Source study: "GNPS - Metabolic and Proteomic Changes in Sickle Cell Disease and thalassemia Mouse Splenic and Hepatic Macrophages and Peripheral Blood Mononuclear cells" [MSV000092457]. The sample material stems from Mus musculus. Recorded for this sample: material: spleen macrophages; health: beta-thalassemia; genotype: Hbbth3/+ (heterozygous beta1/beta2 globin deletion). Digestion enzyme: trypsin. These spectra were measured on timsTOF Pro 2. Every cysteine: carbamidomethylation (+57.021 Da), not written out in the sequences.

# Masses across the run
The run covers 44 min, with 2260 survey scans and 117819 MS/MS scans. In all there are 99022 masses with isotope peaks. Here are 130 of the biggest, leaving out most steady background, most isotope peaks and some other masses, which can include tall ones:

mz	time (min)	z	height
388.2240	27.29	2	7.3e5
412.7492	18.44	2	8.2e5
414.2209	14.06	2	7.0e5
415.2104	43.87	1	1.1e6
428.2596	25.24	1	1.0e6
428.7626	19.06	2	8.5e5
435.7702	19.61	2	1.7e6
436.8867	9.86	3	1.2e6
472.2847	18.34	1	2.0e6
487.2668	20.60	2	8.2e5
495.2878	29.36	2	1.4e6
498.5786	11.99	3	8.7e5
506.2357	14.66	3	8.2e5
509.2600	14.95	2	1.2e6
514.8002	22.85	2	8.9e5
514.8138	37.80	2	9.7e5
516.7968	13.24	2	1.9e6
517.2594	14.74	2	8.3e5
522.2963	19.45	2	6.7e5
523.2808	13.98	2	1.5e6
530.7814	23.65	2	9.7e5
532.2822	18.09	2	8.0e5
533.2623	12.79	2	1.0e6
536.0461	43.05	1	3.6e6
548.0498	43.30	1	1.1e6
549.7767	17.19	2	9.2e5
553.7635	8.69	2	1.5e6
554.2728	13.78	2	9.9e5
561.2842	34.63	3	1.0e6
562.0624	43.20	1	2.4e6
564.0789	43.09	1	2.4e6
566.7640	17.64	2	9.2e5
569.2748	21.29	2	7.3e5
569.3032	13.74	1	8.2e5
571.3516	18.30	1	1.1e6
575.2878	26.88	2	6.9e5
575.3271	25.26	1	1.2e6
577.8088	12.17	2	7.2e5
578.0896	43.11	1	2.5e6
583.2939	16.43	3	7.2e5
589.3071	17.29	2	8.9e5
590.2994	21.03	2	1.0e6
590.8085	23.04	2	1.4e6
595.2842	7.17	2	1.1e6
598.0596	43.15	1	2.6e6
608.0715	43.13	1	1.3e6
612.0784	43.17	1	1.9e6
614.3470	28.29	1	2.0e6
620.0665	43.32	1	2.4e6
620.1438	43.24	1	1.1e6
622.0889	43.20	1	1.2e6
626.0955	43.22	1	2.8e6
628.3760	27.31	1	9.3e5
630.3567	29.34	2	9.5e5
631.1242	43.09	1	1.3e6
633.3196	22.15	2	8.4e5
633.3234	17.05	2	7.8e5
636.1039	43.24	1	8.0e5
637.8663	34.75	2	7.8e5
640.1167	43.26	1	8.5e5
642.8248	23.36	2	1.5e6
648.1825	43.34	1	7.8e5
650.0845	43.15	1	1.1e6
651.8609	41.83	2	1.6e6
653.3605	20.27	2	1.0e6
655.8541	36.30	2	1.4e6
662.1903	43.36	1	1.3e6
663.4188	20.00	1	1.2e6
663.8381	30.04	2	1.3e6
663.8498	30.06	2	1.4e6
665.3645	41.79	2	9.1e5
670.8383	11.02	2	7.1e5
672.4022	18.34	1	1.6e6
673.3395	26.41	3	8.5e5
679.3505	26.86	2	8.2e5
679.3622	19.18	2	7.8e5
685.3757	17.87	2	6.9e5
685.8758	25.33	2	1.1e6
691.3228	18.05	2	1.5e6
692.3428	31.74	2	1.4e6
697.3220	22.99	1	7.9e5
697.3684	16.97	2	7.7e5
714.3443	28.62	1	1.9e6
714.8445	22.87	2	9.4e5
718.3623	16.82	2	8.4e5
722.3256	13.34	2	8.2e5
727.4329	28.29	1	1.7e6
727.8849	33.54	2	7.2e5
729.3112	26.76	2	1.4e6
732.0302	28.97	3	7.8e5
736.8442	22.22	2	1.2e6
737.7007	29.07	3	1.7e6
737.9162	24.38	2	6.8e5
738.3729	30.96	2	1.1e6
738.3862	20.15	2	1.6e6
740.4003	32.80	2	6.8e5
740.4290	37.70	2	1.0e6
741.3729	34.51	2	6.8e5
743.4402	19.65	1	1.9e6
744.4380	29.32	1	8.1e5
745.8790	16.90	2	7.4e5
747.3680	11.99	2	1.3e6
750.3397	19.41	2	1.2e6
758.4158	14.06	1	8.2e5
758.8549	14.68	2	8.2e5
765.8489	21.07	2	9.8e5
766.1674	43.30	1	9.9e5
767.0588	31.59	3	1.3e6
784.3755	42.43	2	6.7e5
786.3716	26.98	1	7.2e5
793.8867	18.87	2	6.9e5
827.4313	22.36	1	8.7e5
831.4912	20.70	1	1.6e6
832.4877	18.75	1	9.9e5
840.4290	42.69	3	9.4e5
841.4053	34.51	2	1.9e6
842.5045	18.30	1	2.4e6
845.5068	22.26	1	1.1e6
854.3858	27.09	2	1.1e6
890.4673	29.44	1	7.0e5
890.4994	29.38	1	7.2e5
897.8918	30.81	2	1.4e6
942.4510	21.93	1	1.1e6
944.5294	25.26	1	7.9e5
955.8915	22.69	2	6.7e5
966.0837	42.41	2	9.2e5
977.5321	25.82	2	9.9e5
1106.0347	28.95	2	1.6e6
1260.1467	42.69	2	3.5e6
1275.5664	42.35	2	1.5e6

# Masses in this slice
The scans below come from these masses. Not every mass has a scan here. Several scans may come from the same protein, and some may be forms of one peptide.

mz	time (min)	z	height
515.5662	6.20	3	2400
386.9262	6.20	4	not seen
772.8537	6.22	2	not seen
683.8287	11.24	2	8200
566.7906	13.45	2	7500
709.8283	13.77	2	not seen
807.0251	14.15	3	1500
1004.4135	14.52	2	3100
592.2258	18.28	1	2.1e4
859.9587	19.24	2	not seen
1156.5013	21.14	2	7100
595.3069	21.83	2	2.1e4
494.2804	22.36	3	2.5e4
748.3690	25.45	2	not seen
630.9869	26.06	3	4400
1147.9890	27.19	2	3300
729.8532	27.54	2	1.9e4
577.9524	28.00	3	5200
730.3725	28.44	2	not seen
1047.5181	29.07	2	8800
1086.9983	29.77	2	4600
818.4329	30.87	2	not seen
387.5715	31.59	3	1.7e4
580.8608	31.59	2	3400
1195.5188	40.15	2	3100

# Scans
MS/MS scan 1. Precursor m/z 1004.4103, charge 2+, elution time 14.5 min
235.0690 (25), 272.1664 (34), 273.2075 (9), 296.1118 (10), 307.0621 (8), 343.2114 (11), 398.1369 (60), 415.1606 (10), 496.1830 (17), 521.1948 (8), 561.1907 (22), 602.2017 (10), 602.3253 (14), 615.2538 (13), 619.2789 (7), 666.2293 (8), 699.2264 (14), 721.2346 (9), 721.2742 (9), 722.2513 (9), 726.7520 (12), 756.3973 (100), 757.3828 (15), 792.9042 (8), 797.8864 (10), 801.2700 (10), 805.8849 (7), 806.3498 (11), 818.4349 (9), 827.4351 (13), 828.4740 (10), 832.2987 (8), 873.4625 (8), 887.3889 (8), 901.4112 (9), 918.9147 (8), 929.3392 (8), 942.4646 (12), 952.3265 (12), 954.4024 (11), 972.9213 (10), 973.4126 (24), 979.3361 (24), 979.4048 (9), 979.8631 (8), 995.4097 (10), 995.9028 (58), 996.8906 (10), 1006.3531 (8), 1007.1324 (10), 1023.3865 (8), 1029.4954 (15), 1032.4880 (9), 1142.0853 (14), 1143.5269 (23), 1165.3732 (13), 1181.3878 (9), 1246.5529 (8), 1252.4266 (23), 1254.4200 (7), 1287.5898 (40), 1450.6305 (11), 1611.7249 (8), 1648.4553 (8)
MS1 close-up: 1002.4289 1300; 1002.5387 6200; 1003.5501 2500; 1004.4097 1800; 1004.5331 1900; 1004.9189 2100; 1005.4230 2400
Peak assignments: 272.1664 is y2, 343.2114 is y3, 398.1369 is b3, 602.3253 is y6, 721.2346 is b5, 756.3973 is y8, 827.4351 is y9, 887.3889 is y17^2, 942.4646 is y10, 979.3361 is b8, 995.4097 is p-H2O^2, 995.9028 is p-NH3^2, 1029.4954 is y11, 1143.5269 is y12, 1181.3878 is b10, 1252.4266 is b11, 1287.5898 is y14
Best match: M[+15.9949]SYYCSGNSDAPGSTAAPR (near certain)
From: Dedicator of cytokinesis protein 8 (Dock8, Q8C147)

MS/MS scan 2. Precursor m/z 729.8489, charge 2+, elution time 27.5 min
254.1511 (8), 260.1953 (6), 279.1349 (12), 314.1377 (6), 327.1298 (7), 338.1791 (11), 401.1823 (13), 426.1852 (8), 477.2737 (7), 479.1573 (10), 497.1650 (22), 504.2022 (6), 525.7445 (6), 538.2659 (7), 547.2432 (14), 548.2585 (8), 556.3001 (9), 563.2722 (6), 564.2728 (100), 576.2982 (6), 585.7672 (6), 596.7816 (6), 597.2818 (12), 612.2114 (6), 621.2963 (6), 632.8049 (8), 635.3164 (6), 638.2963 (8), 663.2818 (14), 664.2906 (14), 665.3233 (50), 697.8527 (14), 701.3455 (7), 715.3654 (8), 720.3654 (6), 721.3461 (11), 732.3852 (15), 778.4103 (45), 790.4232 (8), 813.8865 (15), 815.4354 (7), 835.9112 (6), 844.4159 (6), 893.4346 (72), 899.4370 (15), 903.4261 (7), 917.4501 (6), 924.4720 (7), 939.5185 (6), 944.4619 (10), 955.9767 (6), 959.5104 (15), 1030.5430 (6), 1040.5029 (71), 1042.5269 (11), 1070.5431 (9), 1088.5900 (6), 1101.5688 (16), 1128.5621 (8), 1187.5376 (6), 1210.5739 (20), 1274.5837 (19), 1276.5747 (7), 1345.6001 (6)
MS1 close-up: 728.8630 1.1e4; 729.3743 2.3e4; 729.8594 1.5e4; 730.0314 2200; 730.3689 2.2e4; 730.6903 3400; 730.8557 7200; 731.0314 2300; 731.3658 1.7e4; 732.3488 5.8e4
Peak assignments: 254.1511 is b3-H2O, 338.1791 is y2, 401.1823 is b4-H2O, 547.2432 is y4-NH3, 548.2585 is b5-H2O, 564.2728 is y4, 585.7672 is y9-NH3^2, 663.2818 is b6-H2O, 664.2906 is y11-H2O^2, 665.3233 is y5, 697.8527 is p-CH4SO^2, 721.3461 is p-NH3^2, 778.4103 is y6, 893.4346 is y7, 1040.5029 is y8, 1187.5376 is y9, 1210.5739 is y10-CH4SO, 1274.5837 is y10, 1345.6001 is y11
Best match: IASM[+15.9949]FDLTPEYR (near certain)
From: Dedicator of cytokinesis protein 8 (Dock8, Q8C147)

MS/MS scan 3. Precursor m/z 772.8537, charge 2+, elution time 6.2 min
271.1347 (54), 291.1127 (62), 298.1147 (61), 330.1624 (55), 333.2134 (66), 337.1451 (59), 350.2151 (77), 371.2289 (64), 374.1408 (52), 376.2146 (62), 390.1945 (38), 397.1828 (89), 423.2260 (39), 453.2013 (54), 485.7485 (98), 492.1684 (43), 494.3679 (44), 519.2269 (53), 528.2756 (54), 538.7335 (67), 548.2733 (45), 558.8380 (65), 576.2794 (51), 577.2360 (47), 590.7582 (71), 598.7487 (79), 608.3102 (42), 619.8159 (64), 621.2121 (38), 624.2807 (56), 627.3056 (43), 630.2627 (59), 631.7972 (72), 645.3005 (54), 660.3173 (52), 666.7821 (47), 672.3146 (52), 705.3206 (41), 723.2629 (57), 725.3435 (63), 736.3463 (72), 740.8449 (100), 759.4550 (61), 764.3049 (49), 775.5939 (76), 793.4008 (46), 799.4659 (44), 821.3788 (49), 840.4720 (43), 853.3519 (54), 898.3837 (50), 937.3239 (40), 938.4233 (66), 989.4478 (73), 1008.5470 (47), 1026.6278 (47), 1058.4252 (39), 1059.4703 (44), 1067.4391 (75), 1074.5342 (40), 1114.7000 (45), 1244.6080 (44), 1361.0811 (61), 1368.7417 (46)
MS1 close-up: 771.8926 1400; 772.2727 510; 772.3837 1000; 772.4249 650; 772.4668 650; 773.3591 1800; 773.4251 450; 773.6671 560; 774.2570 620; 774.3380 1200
Peak assignments: 350.2151 is b3, 397.1828 is y7-H2O^2, 519.2269 is b9-H2O^2, 666.7821 is y11^2, 821.3788 is b7, 898.3837 is y8, 1058.4252 is y9
Best match: VLHHCSSSM[+15.9949]DVTR (very likely)
From: Dedicator of cytokinesis protein 8 (Dock8, Q8C147)

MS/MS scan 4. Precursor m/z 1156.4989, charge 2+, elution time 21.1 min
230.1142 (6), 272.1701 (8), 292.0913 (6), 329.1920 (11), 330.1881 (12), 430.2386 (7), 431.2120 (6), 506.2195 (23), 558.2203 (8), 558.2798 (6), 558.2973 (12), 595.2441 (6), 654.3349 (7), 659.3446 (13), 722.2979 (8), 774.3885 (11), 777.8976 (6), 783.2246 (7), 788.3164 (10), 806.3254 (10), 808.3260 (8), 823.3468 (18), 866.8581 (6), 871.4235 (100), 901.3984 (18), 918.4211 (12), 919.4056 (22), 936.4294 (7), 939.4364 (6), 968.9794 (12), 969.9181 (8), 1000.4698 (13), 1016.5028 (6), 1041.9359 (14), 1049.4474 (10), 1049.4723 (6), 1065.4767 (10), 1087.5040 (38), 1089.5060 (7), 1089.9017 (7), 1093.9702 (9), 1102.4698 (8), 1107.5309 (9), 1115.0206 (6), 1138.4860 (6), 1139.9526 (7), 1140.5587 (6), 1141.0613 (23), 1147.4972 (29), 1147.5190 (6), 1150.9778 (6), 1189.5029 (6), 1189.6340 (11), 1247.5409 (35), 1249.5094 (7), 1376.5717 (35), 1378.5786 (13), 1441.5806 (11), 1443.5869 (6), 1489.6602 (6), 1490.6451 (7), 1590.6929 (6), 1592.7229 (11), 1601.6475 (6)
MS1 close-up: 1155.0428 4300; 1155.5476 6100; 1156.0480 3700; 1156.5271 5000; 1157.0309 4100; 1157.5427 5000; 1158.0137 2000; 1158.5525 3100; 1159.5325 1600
Peak assignments: 230.1142 is b2, 272.1701 is y2, 329.1920 is y3, 430.2386 is y4, 431.2120 is SETL internal, 506.2195 is b4, 558.2973 is y5, 659.3446 is y6, 722.2979 is b6, 806.3254 is b7-NH3, 823.3468 is b7, 871.4235 is y8, 918.4211 is b8-H2O, 919.4056 is b8-NH3, 936.4294 is b8, 1000.4698 is y9, 1041.9359 is y18^2, 1065.4767 is b9, 1087.5040 is y10, 1147.4972 is p-H2O^2, 1247.5409 is y11, 1376.5717 is y12, 1441.5806 is b12, 1489.6602 is y13, 1590.6929 is y14
Best match: QTFESETLECSEPDTQTGPR (near certain)
From: Dedicator of cytokinesis protein 8 (Dock8, Q8C147)

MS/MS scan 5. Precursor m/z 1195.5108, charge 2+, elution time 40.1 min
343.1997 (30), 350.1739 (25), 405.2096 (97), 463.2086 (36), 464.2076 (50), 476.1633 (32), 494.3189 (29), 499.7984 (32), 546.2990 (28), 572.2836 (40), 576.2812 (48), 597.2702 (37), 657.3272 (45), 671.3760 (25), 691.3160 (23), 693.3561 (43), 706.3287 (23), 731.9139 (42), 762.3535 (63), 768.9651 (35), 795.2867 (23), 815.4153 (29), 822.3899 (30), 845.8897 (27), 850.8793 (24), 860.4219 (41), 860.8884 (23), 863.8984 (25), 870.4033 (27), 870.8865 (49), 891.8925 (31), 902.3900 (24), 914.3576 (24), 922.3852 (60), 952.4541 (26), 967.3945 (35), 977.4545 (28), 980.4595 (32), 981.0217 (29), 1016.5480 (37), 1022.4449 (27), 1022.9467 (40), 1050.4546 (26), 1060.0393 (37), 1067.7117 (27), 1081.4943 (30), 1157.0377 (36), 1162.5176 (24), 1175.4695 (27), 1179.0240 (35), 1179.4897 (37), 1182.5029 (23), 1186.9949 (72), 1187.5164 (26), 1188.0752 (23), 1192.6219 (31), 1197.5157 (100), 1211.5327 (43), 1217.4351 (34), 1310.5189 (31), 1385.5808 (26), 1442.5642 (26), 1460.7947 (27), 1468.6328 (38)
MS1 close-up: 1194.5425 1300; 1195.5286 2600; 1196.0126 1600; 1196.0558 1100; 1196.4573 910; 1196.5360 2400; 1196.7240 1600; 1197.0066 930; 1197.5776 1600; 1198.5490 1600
Peak assignments: 463.2086 is y3, 546.2990 is b5, 576.2812 is y4, 691.3160 is y5, 693.3561 is b6, 762.3535 is y6, 822.3899 is b7, 914.3576 is y14-NH3^2, 922.3852 is y7, 1050.4546 is y8, 1179.4897 is y9, 1186.9949 is p-NH3^2, 1211.5327 is b10, 1310.5189 is y10, 1468.6328 is b12
Best match: FGDLLFEEEMEQCADLCQR (near certain)
From: Dedicator of cytokinesis protein 8 (Dock8, Q8C147)

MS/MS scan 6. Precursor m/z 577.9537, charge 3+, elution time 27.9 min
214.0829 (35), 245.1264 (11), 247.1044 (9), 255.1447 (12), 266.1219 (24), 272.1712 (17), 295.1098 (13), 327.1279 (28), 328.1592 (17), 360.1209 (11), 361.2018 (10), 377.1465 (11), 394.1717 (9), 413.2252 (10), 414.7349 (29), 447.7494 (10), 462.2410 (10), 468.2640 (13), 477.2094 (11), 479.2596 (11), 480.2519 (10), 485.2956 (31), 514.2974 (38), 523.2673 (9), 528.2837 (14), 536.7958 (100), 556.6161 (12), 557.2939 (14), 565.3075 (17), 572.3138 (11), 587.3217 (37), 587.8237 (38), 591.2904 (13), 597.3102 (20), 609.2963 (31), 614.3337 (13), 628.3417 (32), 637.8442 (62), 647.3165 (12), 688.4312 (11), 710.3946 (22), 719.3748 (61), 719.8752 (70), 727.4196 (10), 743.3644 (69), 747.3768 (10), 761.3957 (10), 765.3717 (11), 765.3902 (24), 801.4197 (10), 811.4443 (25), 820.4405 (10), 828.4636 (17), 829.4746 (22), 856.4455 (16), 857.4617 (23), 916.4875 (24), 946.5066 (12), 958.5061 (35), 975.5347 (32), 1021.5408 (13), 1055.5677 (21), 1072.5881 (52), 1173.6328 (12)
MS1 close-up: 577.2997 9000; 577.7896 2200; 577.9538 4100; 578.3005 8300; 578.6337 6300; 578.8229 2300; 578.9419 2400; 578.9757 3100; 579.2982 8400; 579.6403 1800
Peak assignments: 245.1264 is PF internal, 255.1447 is y2-NH3, 272.1712 is y2, 295.1098 is b2, 394.1717 is b3-CH4SO, 414.7349 is y7^2, 468.2640 is y4-NH3, 479.2596 is y8-H2O^2, 485.2956 is y4, 528.2837 is y9-NH3^2, 536.7958 is y9^2, 587.3217 is y10^2, 587.8237 is y10^2+i, 597.3102 is y5-NH3, 614.3337 is y5, 637.8442 is y11^2, 710.3946 is y6-NH3, 719.3748 is y12^2, 719.8752 is y12^2+i, 727.4196 is y6, 811.4443 is y7-NH3, 828.4636 is y7, 958.5061 is y8-NH3, 975.5347 is y8, 1055.5677 is y9-NH3, 1072.5881 is y9, 1173.6328 is y10
Best match: FM[+15.9949]YTTPFTLEGRPR (near certain)
From: Dedicator of cytokinesis protein 8 (Dock8, Q8C147)

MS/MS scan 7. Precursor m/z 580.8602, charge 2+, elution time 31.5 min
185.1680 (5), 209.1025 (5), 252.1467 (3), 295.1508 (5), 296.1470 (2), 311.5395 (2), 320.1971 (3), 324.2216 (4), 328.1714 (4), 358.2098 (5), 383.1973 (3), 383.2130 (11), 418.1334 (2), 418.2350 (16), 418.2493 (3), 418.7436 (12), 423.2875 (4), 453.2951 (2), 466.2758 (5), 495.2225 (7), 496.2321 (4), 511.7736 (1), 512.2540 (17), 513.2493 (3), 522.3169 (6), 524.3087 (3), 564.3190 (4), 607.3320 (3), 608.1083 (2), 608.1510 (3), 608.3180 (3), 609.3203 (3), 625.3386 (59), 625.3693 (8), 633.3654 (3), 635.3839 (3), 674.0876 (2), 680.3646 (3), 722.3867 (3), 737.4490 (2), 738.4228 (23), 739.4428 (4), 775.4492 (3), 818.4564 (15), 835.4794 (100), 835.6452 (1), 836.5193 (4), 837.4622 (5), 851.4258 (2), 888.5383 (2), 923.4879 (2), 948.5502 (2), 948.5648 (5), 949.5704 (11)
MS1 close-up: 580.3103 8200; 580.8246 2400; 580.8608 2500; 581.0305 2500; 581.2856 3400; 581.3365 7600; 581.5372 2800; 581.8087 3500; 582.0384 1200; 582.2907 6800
Peak assignments: 185.1680 is a2, 209.1025 is AH internal, 295.1508 is y2-NH3, 383.2130 is y3, 418.2493 is y7^2, 466.2758 is y8-NH3^2, 495.2225 is y4-NH3, 512.2540 is y4, 524.3087 is y9^2, 607.3320 is y5-H2O, 608.3180 is y5-NH3, 625.3386 is y5, 738.4228 is y6, 818.4564 is y7-NH3, 835.4794 is y7, 948.5648 is y8
Best match: LVIPILEAHR (near certain)
From: Dedicator of cytokinesis protein 8 (Dock8, Q8C147)

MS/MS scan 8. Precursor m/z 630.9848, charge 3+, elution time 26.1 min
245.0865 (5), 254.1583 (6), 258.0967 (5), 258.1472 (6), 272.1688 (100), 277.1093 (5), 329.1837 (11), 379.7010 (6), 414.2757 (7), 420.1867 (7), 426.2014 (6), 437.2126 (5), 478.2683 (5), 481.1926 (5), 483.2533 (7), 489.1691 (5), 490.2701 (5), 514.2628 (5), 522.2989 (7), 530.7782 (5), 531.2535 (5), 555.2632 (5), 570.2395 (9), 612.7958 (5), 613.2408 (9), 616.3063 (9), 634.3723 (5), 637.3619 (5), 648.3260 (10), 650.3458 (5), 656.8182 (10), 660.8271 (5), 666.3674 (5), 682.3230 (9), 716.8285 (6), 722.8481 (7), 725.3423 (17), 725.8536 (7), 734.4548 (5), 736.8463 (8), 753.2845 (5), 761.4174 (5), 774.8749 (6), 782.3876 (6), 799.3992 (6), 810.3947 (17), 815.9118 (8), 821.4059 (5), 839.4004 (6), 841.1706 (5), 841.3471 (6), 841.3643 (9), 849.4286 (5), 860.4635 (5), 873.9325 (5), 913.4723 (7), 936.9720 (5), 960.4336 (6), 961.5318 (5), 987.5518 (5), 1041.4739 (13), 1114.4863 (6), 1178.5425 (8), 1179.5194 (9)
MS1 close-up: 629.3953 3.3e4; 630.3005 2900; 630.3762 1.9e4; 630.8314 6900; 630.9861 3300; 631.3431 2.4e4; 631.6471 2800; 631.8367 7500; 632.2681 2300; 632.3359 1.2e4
Peak assignments: 258.1472 is b3, 272.1688 is y2, 329.1837 is b4, 483.2533 is y4-NH3, 656.8182 is y11^2, 666.3674 is b7, 716.8285 is y12-NH3^2, 725.3423 is y12^2, 761.4174 is b8-H2O, 810.3947 is b15^2, 821.4059 is y7-H2O, 839.4004 is y7
Best match: AVSAIHSLLCSHDLDPR (very likely)
From: Dedicator of cytokinesis protein 8 (Dock8, Q8C147)

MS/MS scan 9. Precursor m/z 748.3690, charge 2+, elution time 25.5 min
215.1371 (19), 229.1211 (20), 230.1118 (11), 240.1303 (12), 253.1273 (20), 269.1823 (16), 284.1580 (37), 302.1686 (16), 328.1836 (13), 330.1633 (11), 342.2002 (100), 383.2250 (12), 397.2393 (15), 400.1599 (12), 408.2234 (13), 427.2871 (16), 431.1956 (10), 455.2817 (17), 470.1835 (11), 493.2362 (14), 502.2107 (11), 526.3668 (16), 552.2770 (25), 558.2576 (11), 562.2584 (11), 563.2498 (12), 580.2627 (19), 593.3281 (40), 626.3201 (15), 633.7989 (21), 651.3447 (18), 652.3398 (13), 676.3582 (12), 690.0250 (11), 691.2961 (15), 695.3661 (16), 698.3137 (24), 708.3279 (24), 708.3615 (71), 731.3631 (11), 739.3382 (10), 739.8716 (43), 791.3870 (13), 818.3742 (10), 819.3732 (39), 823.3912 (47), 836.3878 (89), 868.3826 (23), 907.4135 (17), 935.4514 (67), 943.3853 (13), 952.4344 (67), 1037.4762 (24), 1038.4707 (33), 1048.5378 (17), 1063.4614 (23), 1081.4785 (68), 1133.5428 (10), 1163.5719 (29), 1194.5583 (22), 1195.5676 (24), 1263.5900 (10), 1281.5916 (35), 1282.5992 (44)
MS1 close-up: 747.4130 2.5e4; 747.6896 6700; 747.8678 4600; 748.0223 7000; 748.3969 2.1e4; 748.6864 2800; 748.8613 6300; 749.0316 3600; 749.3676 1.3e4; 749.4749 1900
Peak assignments: 215.1371 is b2, 284.1580 is b3-H2O, 302.1686 is b3, 330.1633 is SLE internal, 397.2393 is b4-H2O, 408.2234 is y3, 552.2770 is y5, 651.3447 is y6, 708.3615 is y7, 823.3912 is y8, 952.4344 is y9, 1063.4614 is y10-H2O, 1081.4785 is y10, 1194.5583 is y11, 1195.5676 is y11+i, 1263.5900 is y12-H2O, 1281.5916 is y12, 1282.5992 is y12+i
Best match: TLSLEEN[+0.9840]GVGSNFK (near certain)
From: Dedicator of cytokinesis protein 8 (Dock8, Q8C147)

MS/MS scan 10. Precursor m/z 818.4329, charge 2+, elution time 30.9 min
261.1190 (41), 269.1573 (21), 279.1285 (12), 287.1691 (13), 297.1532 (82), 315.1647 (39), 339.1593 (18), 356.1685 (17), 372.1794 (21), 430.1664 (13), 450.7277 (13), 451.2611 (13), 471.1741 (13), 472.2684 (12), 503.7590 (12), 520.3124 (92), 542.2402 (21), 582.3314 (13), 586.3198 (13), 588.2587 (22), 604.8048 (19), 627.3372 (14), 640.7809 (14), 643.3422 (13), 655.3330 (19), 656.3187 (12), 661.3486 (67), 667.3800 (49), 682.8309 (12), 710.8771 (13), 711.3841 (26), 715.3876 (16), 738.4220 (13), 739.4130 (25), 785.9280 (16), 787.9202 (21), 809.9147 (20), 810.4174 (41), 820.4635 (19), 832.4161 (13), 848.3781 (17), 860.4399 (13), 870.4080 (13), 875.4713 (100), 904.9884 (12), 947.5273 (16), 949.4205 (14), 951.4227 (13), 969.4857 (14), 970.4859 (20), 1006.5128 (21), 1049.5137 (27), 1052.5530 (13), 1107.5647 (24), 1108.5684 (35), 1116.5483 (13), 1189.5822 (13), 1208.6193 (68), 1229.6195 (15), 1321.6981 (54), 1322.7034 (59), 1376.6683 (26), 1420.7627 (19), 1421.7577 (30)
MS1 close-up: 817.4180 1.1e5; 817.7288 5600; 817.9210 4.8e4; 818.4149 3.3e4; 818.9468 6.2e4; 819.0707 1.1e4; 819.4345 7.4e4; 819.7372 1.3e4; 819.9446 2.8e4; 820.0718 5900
Peak assignments: 287.1691 is a3, 297.1532 is b3-H2O, 315.1647 is b3, 356.1685 is HAF internal, 503.7590 is y8^2, 520.3124 is y4, 604.8048 is y10^2, 661.3486 is y11^2, 667.3800 is y5, 710.8771 is y12^2, 738.4220 is y6, 809.9147 is p-NH3^2, 875.4713 is y7, 969.4857 is b9, 1006.5128 is y8, 1107.5647 is y9, 1116.5483 is b10, 1208.6193 is y10, 1321.6981 is y11, 1322.7034 is y11+i, 1376.6683 is b12, 1420.7627 is y12, 1421.7577 is y12+i
Best match: NTVLTTMHAFPYIK (near certain)
From: Dedicator of cytokinesis protein 8 (Dock8, Q8C147)

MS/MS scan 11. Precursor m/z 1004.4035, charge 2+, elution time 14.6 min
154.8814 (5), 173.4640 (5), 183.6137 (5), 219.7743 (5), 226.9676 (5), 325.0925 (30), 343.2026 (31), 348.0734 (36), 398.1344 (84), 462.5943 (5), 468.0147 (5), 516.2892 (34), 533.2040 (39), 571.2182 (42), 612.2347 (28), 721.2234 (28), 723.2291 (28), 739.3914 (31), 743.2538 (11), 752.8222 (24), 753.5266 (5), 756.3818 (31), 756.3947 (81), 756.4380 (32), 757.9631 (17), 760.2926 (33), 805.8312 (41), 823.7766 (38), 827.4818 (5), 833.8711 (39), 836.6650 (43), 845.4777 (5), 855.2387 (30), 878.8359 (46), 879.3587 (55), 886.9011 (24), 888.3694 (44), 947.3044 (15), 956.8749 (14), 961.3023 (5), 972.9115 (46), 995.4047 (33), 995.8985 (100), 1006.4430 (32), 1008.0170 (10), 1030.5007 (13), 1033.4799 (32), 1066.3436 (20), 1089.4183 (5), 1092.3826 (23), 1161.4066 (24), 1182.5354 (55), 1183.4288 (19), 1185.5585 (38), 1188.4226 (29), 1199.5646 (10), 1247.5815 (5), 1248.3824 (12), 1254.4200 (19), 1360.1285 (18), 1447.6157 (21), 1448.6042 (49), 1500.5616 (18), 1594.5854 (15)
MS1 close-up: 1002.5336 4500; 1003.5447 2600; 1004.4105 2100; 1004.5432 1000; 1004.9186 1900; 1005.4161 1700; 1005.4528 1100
The same precursor as scan 1 and at about the same time. The peaks in common include that scan's b3, b5, y3 and y8.
Peak assignments: 343.2026 is y3, 398.1344 is b3, 721.2234 is b5, 756.3947 is y8, 805.8312 is y16^2, 961.3023 is b8-H2O, 995.4047 is p-H2O^2, 995.8985 is p-NH3^2, 1066.3436 is b9, 1182.5354 is y13-H2O, 1447.6157 is y15, 1594.5854 is b15
Best match: M[+15.9949]SYYCSGNSDAPGSTAAPR (toss-up)
From: Dedicator of cytokinesis protein 8 (Dock8, Q8C147), if the peptide is right

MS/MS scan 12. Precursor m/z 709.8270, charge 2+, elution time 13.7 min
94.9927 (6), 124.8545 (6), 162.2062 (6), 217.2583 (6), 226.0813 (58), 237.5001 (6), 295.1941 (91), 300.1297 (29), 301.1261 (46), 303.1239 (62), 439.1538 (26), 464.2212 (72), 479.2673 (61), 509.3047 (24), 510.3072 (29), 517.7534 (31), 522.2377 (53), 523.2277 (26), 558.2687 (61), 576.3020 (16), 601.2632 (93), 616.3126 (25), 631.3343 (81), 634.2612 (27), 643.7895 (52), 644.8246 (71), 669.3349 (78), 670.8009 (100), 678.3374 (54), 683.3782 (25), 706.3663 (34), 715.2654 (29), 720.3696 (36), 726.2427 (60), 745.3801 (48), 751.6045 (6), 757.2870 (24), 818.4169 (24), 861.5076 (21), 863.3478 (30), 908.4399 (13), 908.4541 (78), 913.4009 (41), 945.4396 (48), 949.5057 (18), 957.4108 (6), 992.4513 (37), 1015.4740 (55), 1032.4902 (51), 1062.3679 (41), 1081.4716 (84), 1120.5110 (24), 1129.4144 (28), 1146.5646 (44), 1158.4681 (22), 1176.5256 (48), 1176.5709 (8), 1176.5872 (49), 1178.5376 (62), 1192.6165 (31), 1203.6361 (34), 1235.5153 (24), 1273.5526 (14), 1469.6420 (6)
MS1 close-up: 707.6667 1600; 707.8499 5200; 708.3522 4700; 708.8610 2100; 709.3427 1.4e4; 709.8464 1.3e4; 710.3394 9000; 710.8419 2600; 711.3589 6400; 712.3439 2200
Peak assignments: 226.0813 is b2-NH3, 300.1297 is b3, 464.2212 is y7-H2O^2, 509.3047 is y4, 523.2277 is CSFK internal, 643.7895 is y11-H2O^2, 669.3349 is y5, 945.4396 is y7, 1032.4902 is y8, 1176.5256 is y10
Best match: NQGSSEFCSFKK (near certain)
From: Dedicator of cytokinesis protein 8 (Dock8, Q8C147)

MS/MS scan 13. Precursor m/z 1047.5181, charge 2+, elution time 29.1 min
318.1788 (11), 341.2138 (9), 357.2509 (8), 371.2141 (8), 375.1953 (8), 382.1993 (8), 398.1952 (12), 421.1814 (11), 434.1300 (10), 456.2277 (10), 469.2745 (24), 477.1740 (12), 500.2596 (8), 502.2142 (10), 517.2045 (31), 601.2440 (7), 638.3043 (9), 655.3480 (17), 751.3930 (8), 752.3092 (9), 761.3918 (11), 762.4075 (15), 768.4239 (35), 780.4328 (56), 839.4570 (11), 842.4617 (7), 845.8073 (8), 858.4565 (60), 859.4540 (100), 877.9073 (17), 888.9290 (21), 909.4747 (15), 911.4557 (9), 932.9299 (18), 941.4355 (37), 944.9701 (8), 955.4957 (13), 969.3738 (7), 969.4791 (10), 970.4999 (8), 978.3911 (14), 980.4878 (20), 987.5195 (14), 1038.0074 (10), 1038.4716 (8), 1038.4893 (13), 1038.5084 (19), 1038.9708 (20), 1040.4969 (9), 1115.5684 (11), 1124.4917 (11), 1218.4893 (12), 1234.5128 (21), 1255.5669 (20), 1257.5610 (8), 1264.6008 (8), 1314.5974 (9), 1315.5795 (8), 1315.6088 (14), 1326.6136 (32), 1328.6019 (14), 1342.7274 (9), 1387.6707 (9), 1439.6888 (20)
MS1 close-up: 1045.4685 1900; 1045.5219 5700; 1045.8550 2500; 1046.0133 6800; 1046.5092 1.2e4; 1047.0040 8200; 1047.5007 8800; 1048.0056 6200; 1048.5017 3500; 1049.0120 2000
Peak assignments: 341.2138 is b3, 469.2745 is b4, 638.3043 is b6-NH3, 655.3480 is b6, 751.3930 is b7-NH3, 768.4239 is b7, 780.4328 is y6, 839.4570 is b8, 909.4747 is y7, 932.9299 is y16-NH3^2, 941.4355 is y16^2, 1038.5084 is p-H2O^2, 1255.5669 is y10, 1314.5974 is b12, 1315.6088 is b12+i, 1326.6136 is y11, 1439.6888 is y12
Best match: VLQQGEIADCAEPYM[+15.9949]IIK (very likely)
From: Dedicator of cytokinesis protein 8 (Dock8, Q8C147)

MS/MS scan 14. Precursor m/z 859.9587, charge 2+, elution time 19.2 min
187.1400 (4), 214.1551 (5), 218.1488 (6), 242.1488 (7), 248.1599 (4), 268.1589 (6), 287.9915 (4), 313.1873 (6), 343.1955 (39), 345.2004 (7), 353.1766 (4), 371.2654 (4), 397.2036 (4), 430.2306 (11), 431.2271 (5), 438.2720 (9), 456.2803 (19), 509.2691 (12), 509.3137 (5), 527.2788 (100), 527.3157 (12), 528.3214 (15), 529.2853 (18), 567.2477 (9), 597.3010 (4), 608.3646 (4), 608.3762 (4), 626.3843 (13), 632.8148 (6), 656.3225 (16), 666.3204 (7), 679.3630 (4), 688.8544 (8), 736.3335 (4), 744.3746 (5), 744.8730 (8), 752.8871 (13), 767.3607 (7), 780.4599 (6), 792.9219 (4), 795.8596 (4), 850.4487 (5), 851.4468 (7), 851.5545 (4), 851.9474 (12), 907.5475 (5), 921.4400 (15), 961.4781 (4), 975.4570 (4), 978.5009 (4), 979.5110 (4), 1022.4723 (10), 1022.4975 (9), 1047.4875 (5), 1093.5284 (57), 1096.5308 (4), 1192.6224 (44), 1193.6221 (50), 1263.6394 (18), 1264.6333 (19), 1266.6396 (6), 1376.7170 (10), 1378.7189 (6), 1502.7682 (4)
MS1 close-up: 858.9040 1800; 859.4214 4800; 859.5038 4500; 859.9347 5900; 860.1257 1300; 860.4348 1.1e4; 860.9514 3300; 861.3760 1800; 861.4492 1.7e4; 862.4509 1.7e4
Peak assignments: 214.1551 is LQ-CO internal, 218.1488 is y2, 242.1488 is LQ internal, 313.1873 is QLA internal, 343.1955 is b3, 430.2306 is y4, 438.2720 is b4-H2O, 456.2803 is b4, 509.2691 is y5-H2O, 509.3137 is b5-H2O, 527.2788 is y5, 527.3157 is b5, 608.3762 is b6-H2O, 626.3843 is b6, 656.3225 is y6, 688.8544 is y13^2, 744.3746 is y14-NH3^2, 744.8730 is y14-NH3^2+i, 752.8871 is y14^2, 767.3607 is y7-NH3, 780.4599 is b8-H2O, 851.4468 is p-NH3^2, 851.9474 is p-NH3^2+i, 921.4400 is y8, 1022.4975 is y9, 1093.5284 is y10, 1192.6224 is b11, 1193.6221 is b11+i, 1263.6394 is y12, 1264.6333 is y12+i, 1376.7170 is y13
Best match: TLQLAVATHQEPPDAK (near certain)
From: Dedicator of cytokinesis protein 8 (Dock8, Q8C147)

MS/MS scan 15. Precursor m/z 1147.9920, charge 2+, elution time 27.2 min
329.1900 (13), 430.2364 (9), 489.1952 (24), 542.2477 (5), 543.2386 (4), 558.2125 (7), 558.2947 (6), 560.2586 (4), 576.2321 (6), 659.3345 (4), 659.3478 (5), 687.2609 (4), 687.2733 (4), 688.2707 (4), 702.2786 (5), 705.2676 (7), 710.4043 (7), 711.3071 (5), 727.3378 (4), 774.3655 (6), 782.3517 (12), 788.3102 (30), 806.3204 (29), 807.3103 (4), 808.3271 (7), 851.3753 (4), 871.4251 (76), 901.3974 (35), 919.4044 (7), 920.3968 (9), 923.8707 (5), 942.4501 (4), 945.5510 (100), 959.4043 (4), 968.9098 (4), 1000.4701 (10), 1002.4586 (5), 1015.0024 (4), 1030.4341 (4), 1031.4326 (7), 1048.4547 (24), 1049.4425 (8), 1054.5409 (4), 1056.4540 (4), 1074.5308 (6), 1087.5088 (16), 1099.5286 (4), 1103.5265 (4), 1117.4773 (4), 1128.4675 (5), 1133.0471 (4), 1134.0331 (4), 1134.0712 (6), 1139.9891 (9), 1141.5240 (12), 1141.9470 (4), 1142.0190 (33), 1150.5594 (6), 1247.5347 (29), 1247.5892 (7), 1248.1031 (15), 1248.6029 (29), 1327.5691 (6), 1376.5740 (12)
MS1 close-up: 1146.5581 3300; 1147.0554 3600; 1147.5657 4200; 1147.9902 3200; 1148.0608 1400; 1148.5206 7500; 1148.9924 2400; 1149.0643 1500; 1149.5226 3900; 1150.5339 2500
Against scan 4, this peptide measures about 17.01 Da lighter. Shared peaks include that scan's y4, y5, y6, y8, y9, y10, y11 and y12. Moved by the same mass: scan 4's b4 to 489.1952, b6 to 705.2676, b7 to 806.3204, b8 to 919.4044, b9 to 1048.4547.
Peak assignments: 329.1900 is y3, 430.2364 is y4, 489.1952 is b4, 543.2386 is PDTQT internal, 558.2125 is b5-H2O, 558.2947 is y5, 576.2321 is b5, 659.3478 is y6, 687.2609 is b6-H2O, 705.2676 is b6, 774.3655 is y7, 788.3102 is b7-H2O, 806.3204 is b7, 851.3753 is y15-H2O^2, 871.4251 is y8, 901.3974 is b8-H2O, 919.4044 is b8, 959.4043 is y17-H2O^2, 1000.4701 is y9, 1030.4341 is b9-H2O, 1031.4326 is b9-NH3, 1048.4547 is b9, 1087.5088 is y10, 1247.5347 is y11, 1376.5740 is y12
Best match: [-17.0265]-QTFESETLECSEPDTQTGPR (near certain)
From: Dedicator of cytokinesis protein 8 (Dock8, Q8C147)

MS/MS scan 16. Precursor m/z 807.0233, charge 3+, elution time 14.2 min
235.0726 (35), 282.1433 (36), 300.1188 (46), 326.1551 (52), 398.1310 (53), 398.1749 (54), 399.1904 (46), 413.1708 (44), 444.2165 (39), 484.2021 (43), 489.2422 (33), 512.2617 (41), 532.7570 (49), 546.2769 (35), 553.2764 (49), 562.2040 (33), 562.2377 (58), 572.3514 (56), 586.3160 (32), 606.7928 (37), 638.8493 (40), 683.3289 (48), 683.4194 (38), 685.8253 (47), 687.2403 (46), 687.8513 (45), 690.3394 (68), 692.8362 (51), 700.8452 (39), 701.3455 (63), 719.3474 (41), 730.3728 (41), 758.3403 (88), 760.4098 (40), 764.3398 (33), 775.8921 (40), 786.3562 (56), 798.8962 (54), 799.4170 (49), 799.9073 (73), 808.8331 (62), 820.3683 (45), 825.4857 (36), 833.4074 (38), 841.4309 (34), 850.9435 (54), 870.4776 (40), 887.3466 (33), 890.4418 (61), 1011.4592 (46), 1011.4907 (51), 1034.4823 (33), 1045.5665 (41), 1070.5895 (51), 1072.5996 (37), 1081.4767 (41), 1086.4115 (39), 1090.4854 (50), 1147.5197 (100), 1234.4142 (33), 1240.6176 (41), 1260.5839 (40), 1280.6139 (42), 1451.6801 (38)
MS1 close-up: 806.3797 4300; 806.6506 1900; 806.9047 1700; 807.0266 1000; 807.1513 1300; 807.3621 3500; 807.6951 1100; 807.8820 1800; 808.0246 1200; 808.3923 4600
Peak assignments: 235.0726 is b2, 398.1310 is b3, 683.4194 is y6, 825.4857 is y8, 1011.4592 is y20^2, 1070.5895 is y11, 1234.4142 is b11-H2O
Best match: M[+15.9949]SYYCSGNSDAPGSTAAPRPVSK (toss-up)
From: Dedicator of cytokinesis protein 8 (Dock8, Q8C147), if the peptide is right

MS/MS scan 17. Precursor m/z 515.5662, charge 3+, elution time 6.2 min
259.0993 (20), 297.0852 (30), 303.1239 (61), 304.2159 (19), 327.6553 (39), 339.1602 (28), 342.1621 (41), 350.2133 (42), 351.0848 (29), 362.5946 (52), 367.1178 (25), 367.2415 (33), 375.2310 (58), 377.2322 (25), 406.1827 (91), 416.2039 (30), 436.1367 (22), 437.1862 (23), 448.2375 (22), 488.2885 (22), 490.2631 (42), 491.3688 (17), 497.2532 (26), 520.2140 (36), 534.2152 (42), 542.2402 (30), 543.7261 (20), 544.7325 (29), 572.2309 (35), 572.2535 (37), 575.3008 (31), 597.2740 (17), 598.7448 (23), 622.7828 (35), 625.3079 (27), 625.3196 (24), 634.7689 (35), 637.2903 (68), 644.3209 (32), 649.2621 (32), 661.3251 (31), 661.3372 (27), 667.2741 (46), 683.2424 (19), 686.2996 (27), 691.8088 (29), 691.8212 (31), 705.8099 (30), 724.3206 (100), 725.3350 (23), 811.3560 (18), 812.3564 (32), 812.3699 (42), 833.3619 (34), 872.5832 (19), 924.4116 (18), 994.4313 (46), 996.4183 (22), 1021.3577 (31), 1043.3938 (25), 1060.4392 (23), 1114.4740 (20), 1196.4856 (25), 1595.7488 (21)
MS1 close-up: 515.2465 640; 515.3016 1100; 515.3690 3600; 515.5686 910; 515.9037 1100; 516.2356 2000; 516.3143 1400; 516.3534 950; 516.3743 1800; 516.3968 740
Peak assignments: 350.2133 is b3, 375.2310 is y3, 406.1827 is y7^2, 490.2631 is y4, 637.2903 is y5, 724.3206 is y6, 811.3560 is y7
Best match: VLHHCSSSM[+15.9949]DVTR (near certain)
From: Dedicator of cytokinesis protein 8 (Dock8, Q8C147)

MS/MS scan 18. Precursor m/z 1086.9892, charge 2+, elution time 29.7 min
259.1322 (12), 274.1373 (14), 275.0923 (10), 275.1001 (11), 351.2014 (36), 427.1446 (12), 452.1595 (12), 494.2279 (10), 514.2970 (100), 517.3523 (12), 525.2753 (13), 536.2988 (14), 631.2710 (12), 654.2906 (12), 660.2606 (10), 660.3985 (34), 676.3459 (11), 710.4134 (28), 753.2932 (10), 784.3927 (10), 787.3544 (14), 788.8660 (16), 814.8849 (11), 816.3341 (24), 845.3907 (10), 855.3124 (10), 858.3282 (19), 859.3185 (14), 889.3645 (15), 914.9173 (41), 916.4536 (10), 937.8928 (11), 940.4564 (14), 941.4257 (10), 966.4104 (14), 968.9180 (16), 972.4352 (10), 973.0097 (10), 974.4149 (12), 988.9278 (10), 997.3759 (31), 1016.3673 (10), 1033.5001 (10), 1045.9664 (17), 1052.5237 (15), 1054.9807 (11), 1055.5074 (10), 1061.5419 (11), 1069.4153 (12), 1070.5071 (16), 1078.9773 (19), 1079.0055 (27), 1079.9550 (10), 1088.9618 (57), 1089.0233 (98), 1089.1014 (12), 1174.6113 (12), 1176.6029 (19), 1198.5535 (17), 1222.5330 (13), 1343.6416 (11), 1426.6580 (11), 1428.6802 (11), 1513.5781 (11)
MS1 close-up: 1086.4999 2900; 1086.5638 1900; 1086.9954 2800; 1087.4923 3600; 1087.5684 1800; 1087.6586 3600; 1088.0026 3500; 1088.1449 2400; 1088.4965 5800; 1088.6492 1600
Peak assignments: 351.2014 is y3, 660.3985 is y6, 753.2932 is b6, 966.4104 is y17^2, 997.3759 is b8, 1054.9807 is p-CH4SO^2, 1061.5419 is y10-H2O, 1176.6029 is y11, 1513.5781 is b13
Best match: IQFM[+15.9949]CGEDPSNAM[+15.9949]PVIFGK (likely)
From: Dedicator of cytokinesis protein 8 (Dock8, Q8C147), if the peptide is right

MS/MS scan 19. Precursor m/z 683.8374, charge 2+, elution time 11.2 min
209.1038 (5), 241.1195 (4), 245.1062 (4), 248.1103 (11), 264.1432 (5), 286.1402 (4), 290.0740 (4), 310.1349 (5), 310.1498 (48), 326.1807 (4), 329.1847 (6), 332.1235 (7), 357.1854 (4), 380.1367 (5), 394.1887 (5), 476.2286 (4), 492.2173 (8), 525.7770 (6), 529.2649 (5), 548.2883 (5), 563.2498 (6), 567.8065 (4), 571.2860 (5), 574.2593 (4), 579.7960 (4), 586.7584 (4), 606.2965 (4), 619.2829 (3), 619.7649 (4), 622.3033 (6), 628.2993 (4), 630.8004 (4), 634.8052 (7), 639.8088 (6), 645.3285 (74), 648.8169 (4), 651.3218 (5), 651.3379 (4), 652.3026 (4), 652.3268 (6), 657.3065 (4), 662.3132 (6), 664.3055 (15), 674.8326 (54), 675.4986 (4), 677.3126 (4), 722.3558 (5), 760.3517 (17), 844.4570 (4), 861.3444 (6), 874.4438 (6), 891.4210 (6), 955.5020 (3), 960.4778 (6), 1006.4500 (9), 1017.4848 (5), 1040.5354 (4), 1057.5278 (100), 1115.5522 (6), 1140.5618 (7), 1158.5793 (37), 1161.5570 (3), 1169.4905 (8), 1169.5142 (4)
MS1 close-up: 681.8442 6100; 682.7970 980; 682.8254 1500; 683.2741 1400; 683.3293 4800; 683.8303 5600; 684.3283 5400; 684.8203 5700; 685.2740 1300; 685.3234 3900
Peak assignments: 209.1038 is b2, 286.1402 is TPS internal, 310.1498 is b3, 357.1854 is y3-NH3, 476.2286 is b5-H2O, 529.2649 is y10^2, 548.2883 is y5, 571.2860 is y11-NH3^2, 579.7960 is y11^2, 628.2993 is y6-NH3, 639.8088 is y12-NH3^2, 645.3285 is y6, 674.8326 is p-H2O^2, 722.3558 is b7, 760.3517 is y7, 960.4778 is y9, 1057.5278 is y10, 1140.5618 is y11-H2O, 1158.5793 is y11
Best match: AHTPSIDPSSQAR (near certain)
From: Dedicator of cytokinesis protein 8 (Dock8, Q8C147)

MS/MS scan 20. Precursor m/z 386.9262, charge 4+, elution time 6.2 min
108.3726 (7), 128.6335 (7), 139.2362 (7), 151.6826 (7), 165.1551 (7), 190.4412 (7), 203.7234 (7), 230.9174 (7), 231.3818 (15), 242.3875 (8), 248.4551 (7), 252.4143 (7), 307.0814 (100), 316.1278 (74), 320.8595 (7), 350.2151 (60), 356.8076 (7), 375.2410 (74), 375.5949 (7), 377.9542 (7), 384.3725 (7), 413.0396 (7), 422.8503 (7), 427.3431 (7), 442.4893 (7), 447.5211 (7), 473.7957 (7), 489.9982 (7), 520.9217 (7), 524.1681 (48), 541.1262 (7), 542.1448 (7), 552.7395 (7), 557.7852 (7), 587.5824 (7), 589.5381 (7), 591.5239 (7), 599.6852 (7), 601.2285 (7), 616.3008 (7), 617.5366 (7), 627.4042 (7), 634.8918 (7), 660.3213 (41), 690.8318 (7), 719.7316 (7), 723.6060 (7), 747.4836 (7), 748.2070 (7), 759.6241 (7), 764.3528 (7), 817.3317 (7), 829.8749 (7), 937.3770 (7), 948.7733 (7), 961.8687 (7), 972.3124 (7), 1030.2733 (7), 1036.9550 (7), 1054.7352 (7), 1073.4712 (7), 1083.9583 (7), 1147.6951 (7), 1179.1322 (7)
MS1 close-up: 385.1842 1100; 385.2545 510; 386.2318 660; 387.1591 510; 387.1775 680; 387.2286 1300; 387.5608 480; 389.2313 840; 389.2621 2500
Peak assignments: 350.2151 is b3, 375.2410 is y3
Best match: VLHHCSSSM[+15.9949]DVTR (toss-up)
From: Dedicator of cytokinesis protein 8 (Dock8, Q8C147), if the peptide is right

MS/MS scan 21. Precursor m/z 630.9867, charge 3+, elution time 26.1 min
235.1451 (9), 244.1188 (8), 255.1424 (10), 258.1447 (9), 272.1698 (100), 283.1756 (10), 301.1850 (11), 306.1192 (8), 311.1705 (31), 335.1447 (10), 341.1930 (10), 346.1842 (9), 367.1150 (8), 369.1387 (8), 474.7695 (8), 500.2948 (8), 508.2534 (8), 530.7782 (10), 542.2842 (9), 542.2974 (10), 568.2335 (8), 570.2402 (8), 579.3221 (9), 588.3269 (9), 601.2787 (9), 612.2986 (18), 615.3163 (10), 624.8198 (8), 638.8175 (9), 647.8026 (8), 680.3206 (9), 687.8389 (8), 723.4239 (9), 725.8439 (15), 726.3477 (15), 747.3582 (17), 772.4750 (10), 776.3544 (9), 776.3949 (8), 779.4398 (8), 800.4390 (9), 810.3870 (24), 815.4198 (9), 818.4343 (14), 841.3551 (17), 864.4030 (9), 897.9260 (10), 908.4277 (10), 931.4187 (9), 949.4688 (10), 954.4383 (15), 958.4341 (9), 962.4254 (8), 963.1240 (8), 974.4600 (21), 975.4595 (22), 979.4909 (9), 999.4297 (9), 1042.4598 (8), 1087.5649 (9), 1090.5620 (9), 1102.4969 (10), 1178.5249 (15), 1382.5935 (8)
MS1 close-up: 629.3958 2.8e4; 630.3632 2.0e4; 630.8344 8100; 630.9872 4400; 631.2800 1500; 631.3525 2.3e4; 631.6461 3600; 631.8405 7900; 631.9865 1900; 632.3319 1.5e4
The same precursor as scan 8 and at about the same time. Recurring here: that scan's b3, b15^2 and y2.
Peak assignments: 255.1424 is y2-NH3, 258.1447 is b3, 272.1698 is y2, 311.1705 is b4-H2O, 579.3221 is b6, 615.3163 is y5, 638.8175 is b12^2, 647.8026 is y11-H2O^2, 779.4398 is b8, 810.3870 is b15^2, 999.4297 is y8
Best match: AVSAIHSLLCSHDLDPR (very likely)
From: Dedicator of cytokinesis protein 8 (Dock8, Q8C147)

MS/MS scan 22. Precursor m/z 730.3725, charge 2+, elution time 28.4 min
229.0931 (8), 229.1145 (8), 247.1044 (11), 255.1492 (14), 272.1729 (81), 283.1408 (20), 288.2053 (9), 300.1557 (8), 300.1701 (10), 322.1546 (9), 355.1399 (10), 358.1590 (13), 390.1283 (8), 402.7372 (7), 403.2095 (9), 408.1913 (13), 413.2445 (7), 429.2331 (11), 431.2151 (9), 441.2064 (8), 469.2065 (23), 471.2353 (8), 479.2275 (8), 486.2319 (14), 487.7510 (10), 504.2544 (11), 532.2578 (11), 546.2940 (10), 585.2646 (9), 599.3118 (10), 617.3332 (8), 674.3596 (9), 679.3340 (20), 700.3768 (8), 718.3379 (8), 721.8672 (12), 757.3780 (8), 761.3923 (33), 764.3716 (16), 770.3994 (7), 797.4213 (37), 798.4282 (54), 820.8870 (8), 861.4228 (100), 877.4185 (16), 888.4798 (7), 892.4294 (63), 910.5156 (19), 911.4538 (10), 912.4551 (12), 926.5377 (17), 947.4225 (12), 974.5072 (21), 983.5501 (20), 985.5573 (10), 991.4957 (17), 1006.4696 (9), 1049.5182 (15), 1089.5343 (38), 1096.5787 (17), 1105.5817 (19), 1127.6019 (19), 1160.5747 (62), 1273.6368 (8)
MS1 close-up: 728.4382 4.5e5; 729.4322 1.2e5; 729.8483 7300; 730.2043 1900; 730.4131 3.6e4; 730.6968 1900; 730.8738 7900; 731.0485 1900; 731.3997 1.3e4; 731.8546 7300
Peak assignments: 272.1729 is a2, 300.1557 is IAD internal, 300.1701 is b2, 431.2151 is y7^2, 486.2319 is b4, 599.3118 is b5, 700.3768 is y6-CH4SO, 764.3716 is y6, 797.4213 is y7-CH4SO, 861.4228 is y7, 974.5072 is y8, 1089.5343 is y9, 1096.5787 is y10-CH4SO, 1160.5747 is y10
Best match: WIADLPSM[+15.9949]QLNR (near certain)
From: Dedicator of cytokinesis protein 8 (Dock8, Q8C147)
Probable co-eluting peptide: DIELVMSQANVSR, 2+, precursor 731.37. Ions: 358.1590 is b3, 674.3596 is y6, 761.3923 is y7, 892.4294 is y8, 991.4957 is y9

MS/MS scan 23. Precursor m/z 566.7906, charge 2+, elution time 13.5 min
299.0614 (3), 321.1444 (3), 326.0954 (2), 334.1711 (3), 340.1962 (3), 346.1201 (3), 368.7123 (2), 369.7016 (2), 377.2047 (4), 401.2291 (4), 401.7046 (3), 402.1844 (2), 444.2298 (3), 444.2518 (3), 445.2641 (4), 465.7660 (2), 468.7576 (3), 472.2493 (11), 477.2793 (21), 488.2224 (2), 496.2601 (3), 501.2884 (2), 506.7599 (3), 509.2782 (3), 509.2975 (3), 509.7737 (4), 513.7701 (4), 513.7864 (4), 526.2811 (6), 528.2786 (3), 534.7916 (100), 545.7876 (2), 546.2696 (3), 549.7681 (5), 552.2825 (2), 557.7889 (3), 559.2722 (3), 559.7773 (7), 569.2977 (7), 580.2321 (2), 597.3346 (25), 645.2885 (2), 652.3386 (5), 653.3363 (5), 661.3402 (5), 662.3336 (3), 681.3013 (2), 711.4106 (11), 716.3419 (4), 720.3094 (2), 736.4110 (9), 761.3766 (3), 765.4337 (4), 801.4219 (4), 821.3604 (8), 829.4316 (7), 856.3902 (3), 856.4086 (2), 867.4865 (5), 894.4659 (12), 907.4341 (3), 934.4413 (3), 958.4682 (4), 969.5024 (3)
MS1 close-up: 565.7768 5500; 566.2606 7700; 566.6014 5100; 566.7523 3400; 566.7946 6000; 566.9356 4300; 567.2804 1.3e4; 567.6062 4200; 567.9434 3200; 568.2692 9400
Peak assignments: 465.7660 is y7^2, 472.2493 is b4, 477.2793 is y8-CH4SO^2, 509.2782 is y8^2, 534.7916 is p-CH4SO^2, 546.2696 is y4-H2O, 552.2825 is b5-NH3, 557.7889 is p-H2O^2, 569.2977 is b5, 597.3346 is y5-CH4SO, 652.3386 is b6-CH4SO, 661.3402 is y5, 716.3419 is b6, 829.4316 is b7, 894.4659 is b8-CH4SO, 958.4682 is b8
Best match: DSLRPM[+15.9949]IER (very likely)
From: Dedicator of cytokinesis protein 8 (Dock8, Q8C147)

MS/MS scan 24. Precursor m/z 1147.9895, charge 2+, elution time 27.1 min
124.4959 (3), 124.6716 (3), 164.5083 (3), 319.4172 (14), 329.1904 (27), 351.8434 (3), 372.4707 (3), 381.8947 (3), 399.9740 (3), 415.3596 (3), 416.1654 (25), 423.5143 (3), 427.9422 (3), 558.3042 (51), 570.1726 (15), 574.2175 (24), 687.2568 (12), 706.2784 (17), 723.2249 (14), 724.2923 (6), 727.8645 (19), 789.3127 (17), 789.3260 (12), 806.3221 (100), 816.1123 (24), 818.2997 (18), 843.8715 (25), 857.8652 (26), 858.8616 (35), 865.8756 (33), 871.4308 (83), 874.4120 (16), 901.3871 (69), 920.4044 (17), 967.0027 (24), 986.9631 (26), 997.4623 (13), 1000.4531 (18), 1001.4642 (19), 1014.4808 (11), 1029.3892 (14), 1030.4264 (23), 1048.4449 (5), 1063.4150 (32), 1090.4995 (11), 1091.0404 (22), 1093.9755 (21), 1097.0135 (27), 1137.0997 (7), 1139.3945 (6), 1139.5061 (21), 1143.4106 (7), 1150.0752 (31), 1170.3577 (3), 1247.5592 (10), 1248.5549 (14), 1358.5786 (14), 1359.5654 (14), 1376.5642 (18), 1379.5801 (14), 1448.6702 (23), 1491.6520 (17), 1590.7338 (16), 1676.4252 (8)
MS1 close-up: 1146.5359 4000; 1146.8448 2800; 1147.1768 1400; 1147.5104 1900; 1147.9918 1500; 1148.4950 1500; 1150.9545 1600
The same precursor as scan 15 and at about the same time. Shared peaks include that scan's b7, b9, y3, y5, y8, y9 and y12.
Peak assignments: 329.1904 is y3, 558.3042 is y5, 687.2568 is b6-H2O, 806.3221 is b7, 871.4308 is y8, 901.3871 is b8-H2O, 1000.4531 is y9, 1001.4642 is y9+i, 1030.4264 is b9-H2O, 1048.4449 is b9, 1358.5786 is y12-H2O, 1359.5654 is y12-NH3, 1376.5642 is y12, 1590.7338 is y14
Best match: [-17.0265]-QTFESETLECSEPDTQTGPR (very likely)
From: Dedicator of cytokinesis protein 8 (Dock8, Q8C147)

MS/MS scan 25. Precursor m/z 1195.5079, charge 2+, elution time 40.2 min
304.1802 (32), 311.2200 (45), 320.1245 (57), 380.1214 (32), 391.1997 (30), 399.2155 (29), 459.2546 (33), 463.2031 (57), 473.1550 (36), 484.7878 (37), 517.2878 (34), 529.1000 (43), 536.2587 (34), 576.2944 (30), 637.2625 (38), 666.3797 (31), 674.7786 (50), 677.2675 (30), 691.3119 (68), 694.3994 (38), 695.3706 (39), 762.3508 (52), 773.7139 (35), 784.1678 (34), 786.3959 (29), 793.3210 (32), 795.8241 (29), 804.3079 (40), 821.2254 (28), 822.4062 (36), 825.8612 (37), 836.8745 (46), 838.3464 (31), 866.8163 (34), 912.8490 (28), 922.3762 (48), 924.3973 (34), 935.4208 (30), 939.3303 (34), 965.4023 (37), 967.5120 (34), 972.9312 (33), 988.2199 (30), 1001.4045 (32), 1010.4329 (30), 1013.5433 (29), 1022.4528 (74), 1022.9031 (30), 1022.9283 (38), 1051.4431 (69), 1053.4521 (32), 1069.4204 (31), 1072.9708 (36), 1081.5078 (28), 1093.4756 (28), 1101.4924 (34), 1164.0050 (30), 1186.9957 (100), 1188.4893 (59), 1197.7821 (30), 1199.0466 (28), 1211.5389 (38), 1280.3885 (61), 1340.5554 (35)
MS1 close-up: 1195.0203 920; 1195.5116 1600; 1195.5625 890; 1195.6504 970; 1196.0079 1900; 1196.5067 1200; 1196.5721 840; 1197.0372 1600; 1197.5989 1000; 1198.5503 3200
The same precursor as scan 5 and at about the same time. Recurring here: scan 5's b7, b10, y3, y4, y5, y6 and y7.
Peak assignments: 320.1245 is b3, 463.2031 is y3, 576.2944 is y4, 691.3119 is y5, 762.3508 is y6, 822.4062 is b7, 922.3762 is y7, 1093.4756 is y17^2, 1186.9957 is p-NH3^2, 1211.5389 is b10, 1340.5554 is b11
Best match: FGDLLFEEEMEQCADLCQR (near certain)
From: Dedicator of cytokinesis protein 8 (Dock8, Q8C147)

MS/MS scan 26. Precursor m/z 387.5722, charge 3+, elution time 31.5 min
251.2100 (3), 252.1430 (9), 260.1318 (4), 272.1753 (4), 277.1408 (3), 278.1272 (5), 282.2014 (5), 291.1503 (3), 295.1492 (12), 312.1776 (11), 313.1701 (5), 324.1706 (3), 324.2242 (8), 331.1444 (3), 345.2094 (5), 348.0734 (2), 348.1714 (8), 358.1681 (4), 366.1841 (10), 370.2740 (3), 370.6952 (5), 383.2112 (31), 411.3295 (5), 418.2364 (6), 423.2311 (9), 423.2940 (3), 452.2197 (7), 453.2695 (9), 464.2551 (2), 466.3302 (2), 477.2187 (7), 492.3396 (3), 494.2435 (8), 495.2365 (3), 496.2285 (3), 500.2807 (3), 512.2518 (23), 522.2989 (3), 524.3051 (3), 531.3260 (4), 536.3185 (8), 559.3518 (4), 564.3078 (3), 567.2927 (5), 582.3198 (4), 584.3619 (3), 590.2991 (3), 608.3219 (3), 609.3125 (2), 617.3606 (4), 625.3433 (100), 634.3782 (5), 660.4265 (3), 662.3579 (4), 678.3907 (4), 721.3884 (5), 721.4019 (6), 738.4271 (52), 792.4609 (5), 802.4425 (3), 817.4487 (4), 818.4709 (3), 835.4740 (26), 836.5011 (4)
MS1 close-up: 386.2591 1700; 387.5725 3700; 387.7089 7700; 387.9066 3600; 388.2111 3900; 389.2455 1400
The same neutral mass as scan 7, at another charge and at about the same time. Shared peaks include that scan's y3, y4, y5, y6 and y7.
Peak assignments: 295.1492 is y2-NH3, 312.1776 is y2, 313.1701 is y5^2, 324.2242 is IPI internal, 366.1841 is y3-NH3, 383.2112 is y3, 418.2364 is y7^2, 423.2940 is b4, 453.2695 is PILE internal, 494.2435 is y4-H2O, 495.2365 is y4-NH3, 512.2518 is y4, 524.3051 is PILEA internal, 608.3219 is y5-NH3, 625.3433 is y5, 721.4019 is y6-NH3, 738.4271 is y6, 817.4487 is y7-H2O, 835.4740 is y7
Best match: LVIPILEAHR (near certain)
From: Dedicator of cytokinesis protein 8 (Dock8, Q8C147)

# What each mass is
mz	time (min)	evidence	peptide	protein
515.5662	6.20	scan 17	VLHHCSSSM[+15.9949]DVTR	Dock8
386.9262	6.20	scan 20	VLHHCSSSM[+15.9949]DVTR (uncertain)	Dock8, if the peptide is right
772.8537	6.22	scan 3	VLHHCSSSM[+15.9949]DVTR	Dock8
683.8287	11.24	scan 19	AHTPSIDPSSQAR	Dock8
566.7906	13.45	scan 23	DSLRPM[+15.9949]IER	Dock8
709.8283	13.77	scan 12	NQGSSEFCSFKK	Dock8
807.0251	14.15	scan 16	M[+15.9949]SYYCSGNSDAPGSTAAPRPVSK (uncertain)	Dock8, if the peptide is right
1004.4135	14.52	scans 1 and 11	M[+15.9949]SYYCSGNSDAPGSTAAPR	Dock8
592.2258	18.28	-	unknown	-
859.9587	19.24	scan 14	TLQLAVATHQEPPDAK	Dock8
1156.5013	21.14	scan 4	QTFESETLECSEPDTQTGPR	Dock8
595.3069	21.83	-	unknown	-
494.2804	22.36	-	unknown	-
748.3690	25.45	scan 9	TLSLEEN[+0.9840]GVGSNFK	Dock8
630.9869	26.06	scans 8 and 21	AVSAIHSLLCSHDLDPR	Dock8
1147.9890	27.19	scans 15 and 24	[-17.0265]-QTFESETLECSEPDTQTGPR	Dock8
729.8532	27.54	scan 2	IASM[+15.9949]FDLTPEYR	Dock8
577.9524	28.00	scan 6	FM[+15.9949]YTTPFTLEGRPR	Dock8
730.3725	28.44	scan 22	WIADLPSM[+15.9949]QLNR	Dock8
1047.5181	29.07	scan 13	VLQQGEIADCAEPYM[+15.9949]IIK	Dock8
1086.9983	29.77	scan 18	IQFM[+15.9949]CGEDPSNAM[+15.9949]PVIFGK (uncertain)	Dock8, if the peptide is right
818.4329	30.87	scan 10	NTVLTTMHAFPYIK	Dock8
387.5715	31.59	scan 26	LVIPILEAHR	Dock8
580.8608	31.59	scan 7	LVIPILEAHR	Dock8
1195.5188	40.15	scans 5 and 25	FGDLLFEEEMEQCADLCQR	Dock8

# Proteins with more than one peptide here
- Scans 1, 2, 3, 4, 5, 6, 7, 8, 9, 10, 12, 13, 14, 15, 17, 19, 21, 22, 23, 24, 25 and 26: 16 peptides of Dedicator of cytokinesis protein 8 (Dock8, Q8C147). These scans cover residues 136-147, 161-180, 319-331, 353-370, 450-463, 936-954, 1144-1155, 1186-1202, 1316-1327, 1493-1524, 1755-1764, 1894-1907, 1917-1930, 1957-1972 and 2056-2064 of its 2100 residues. Scans 11, 16, 18 and 20 may belong here too.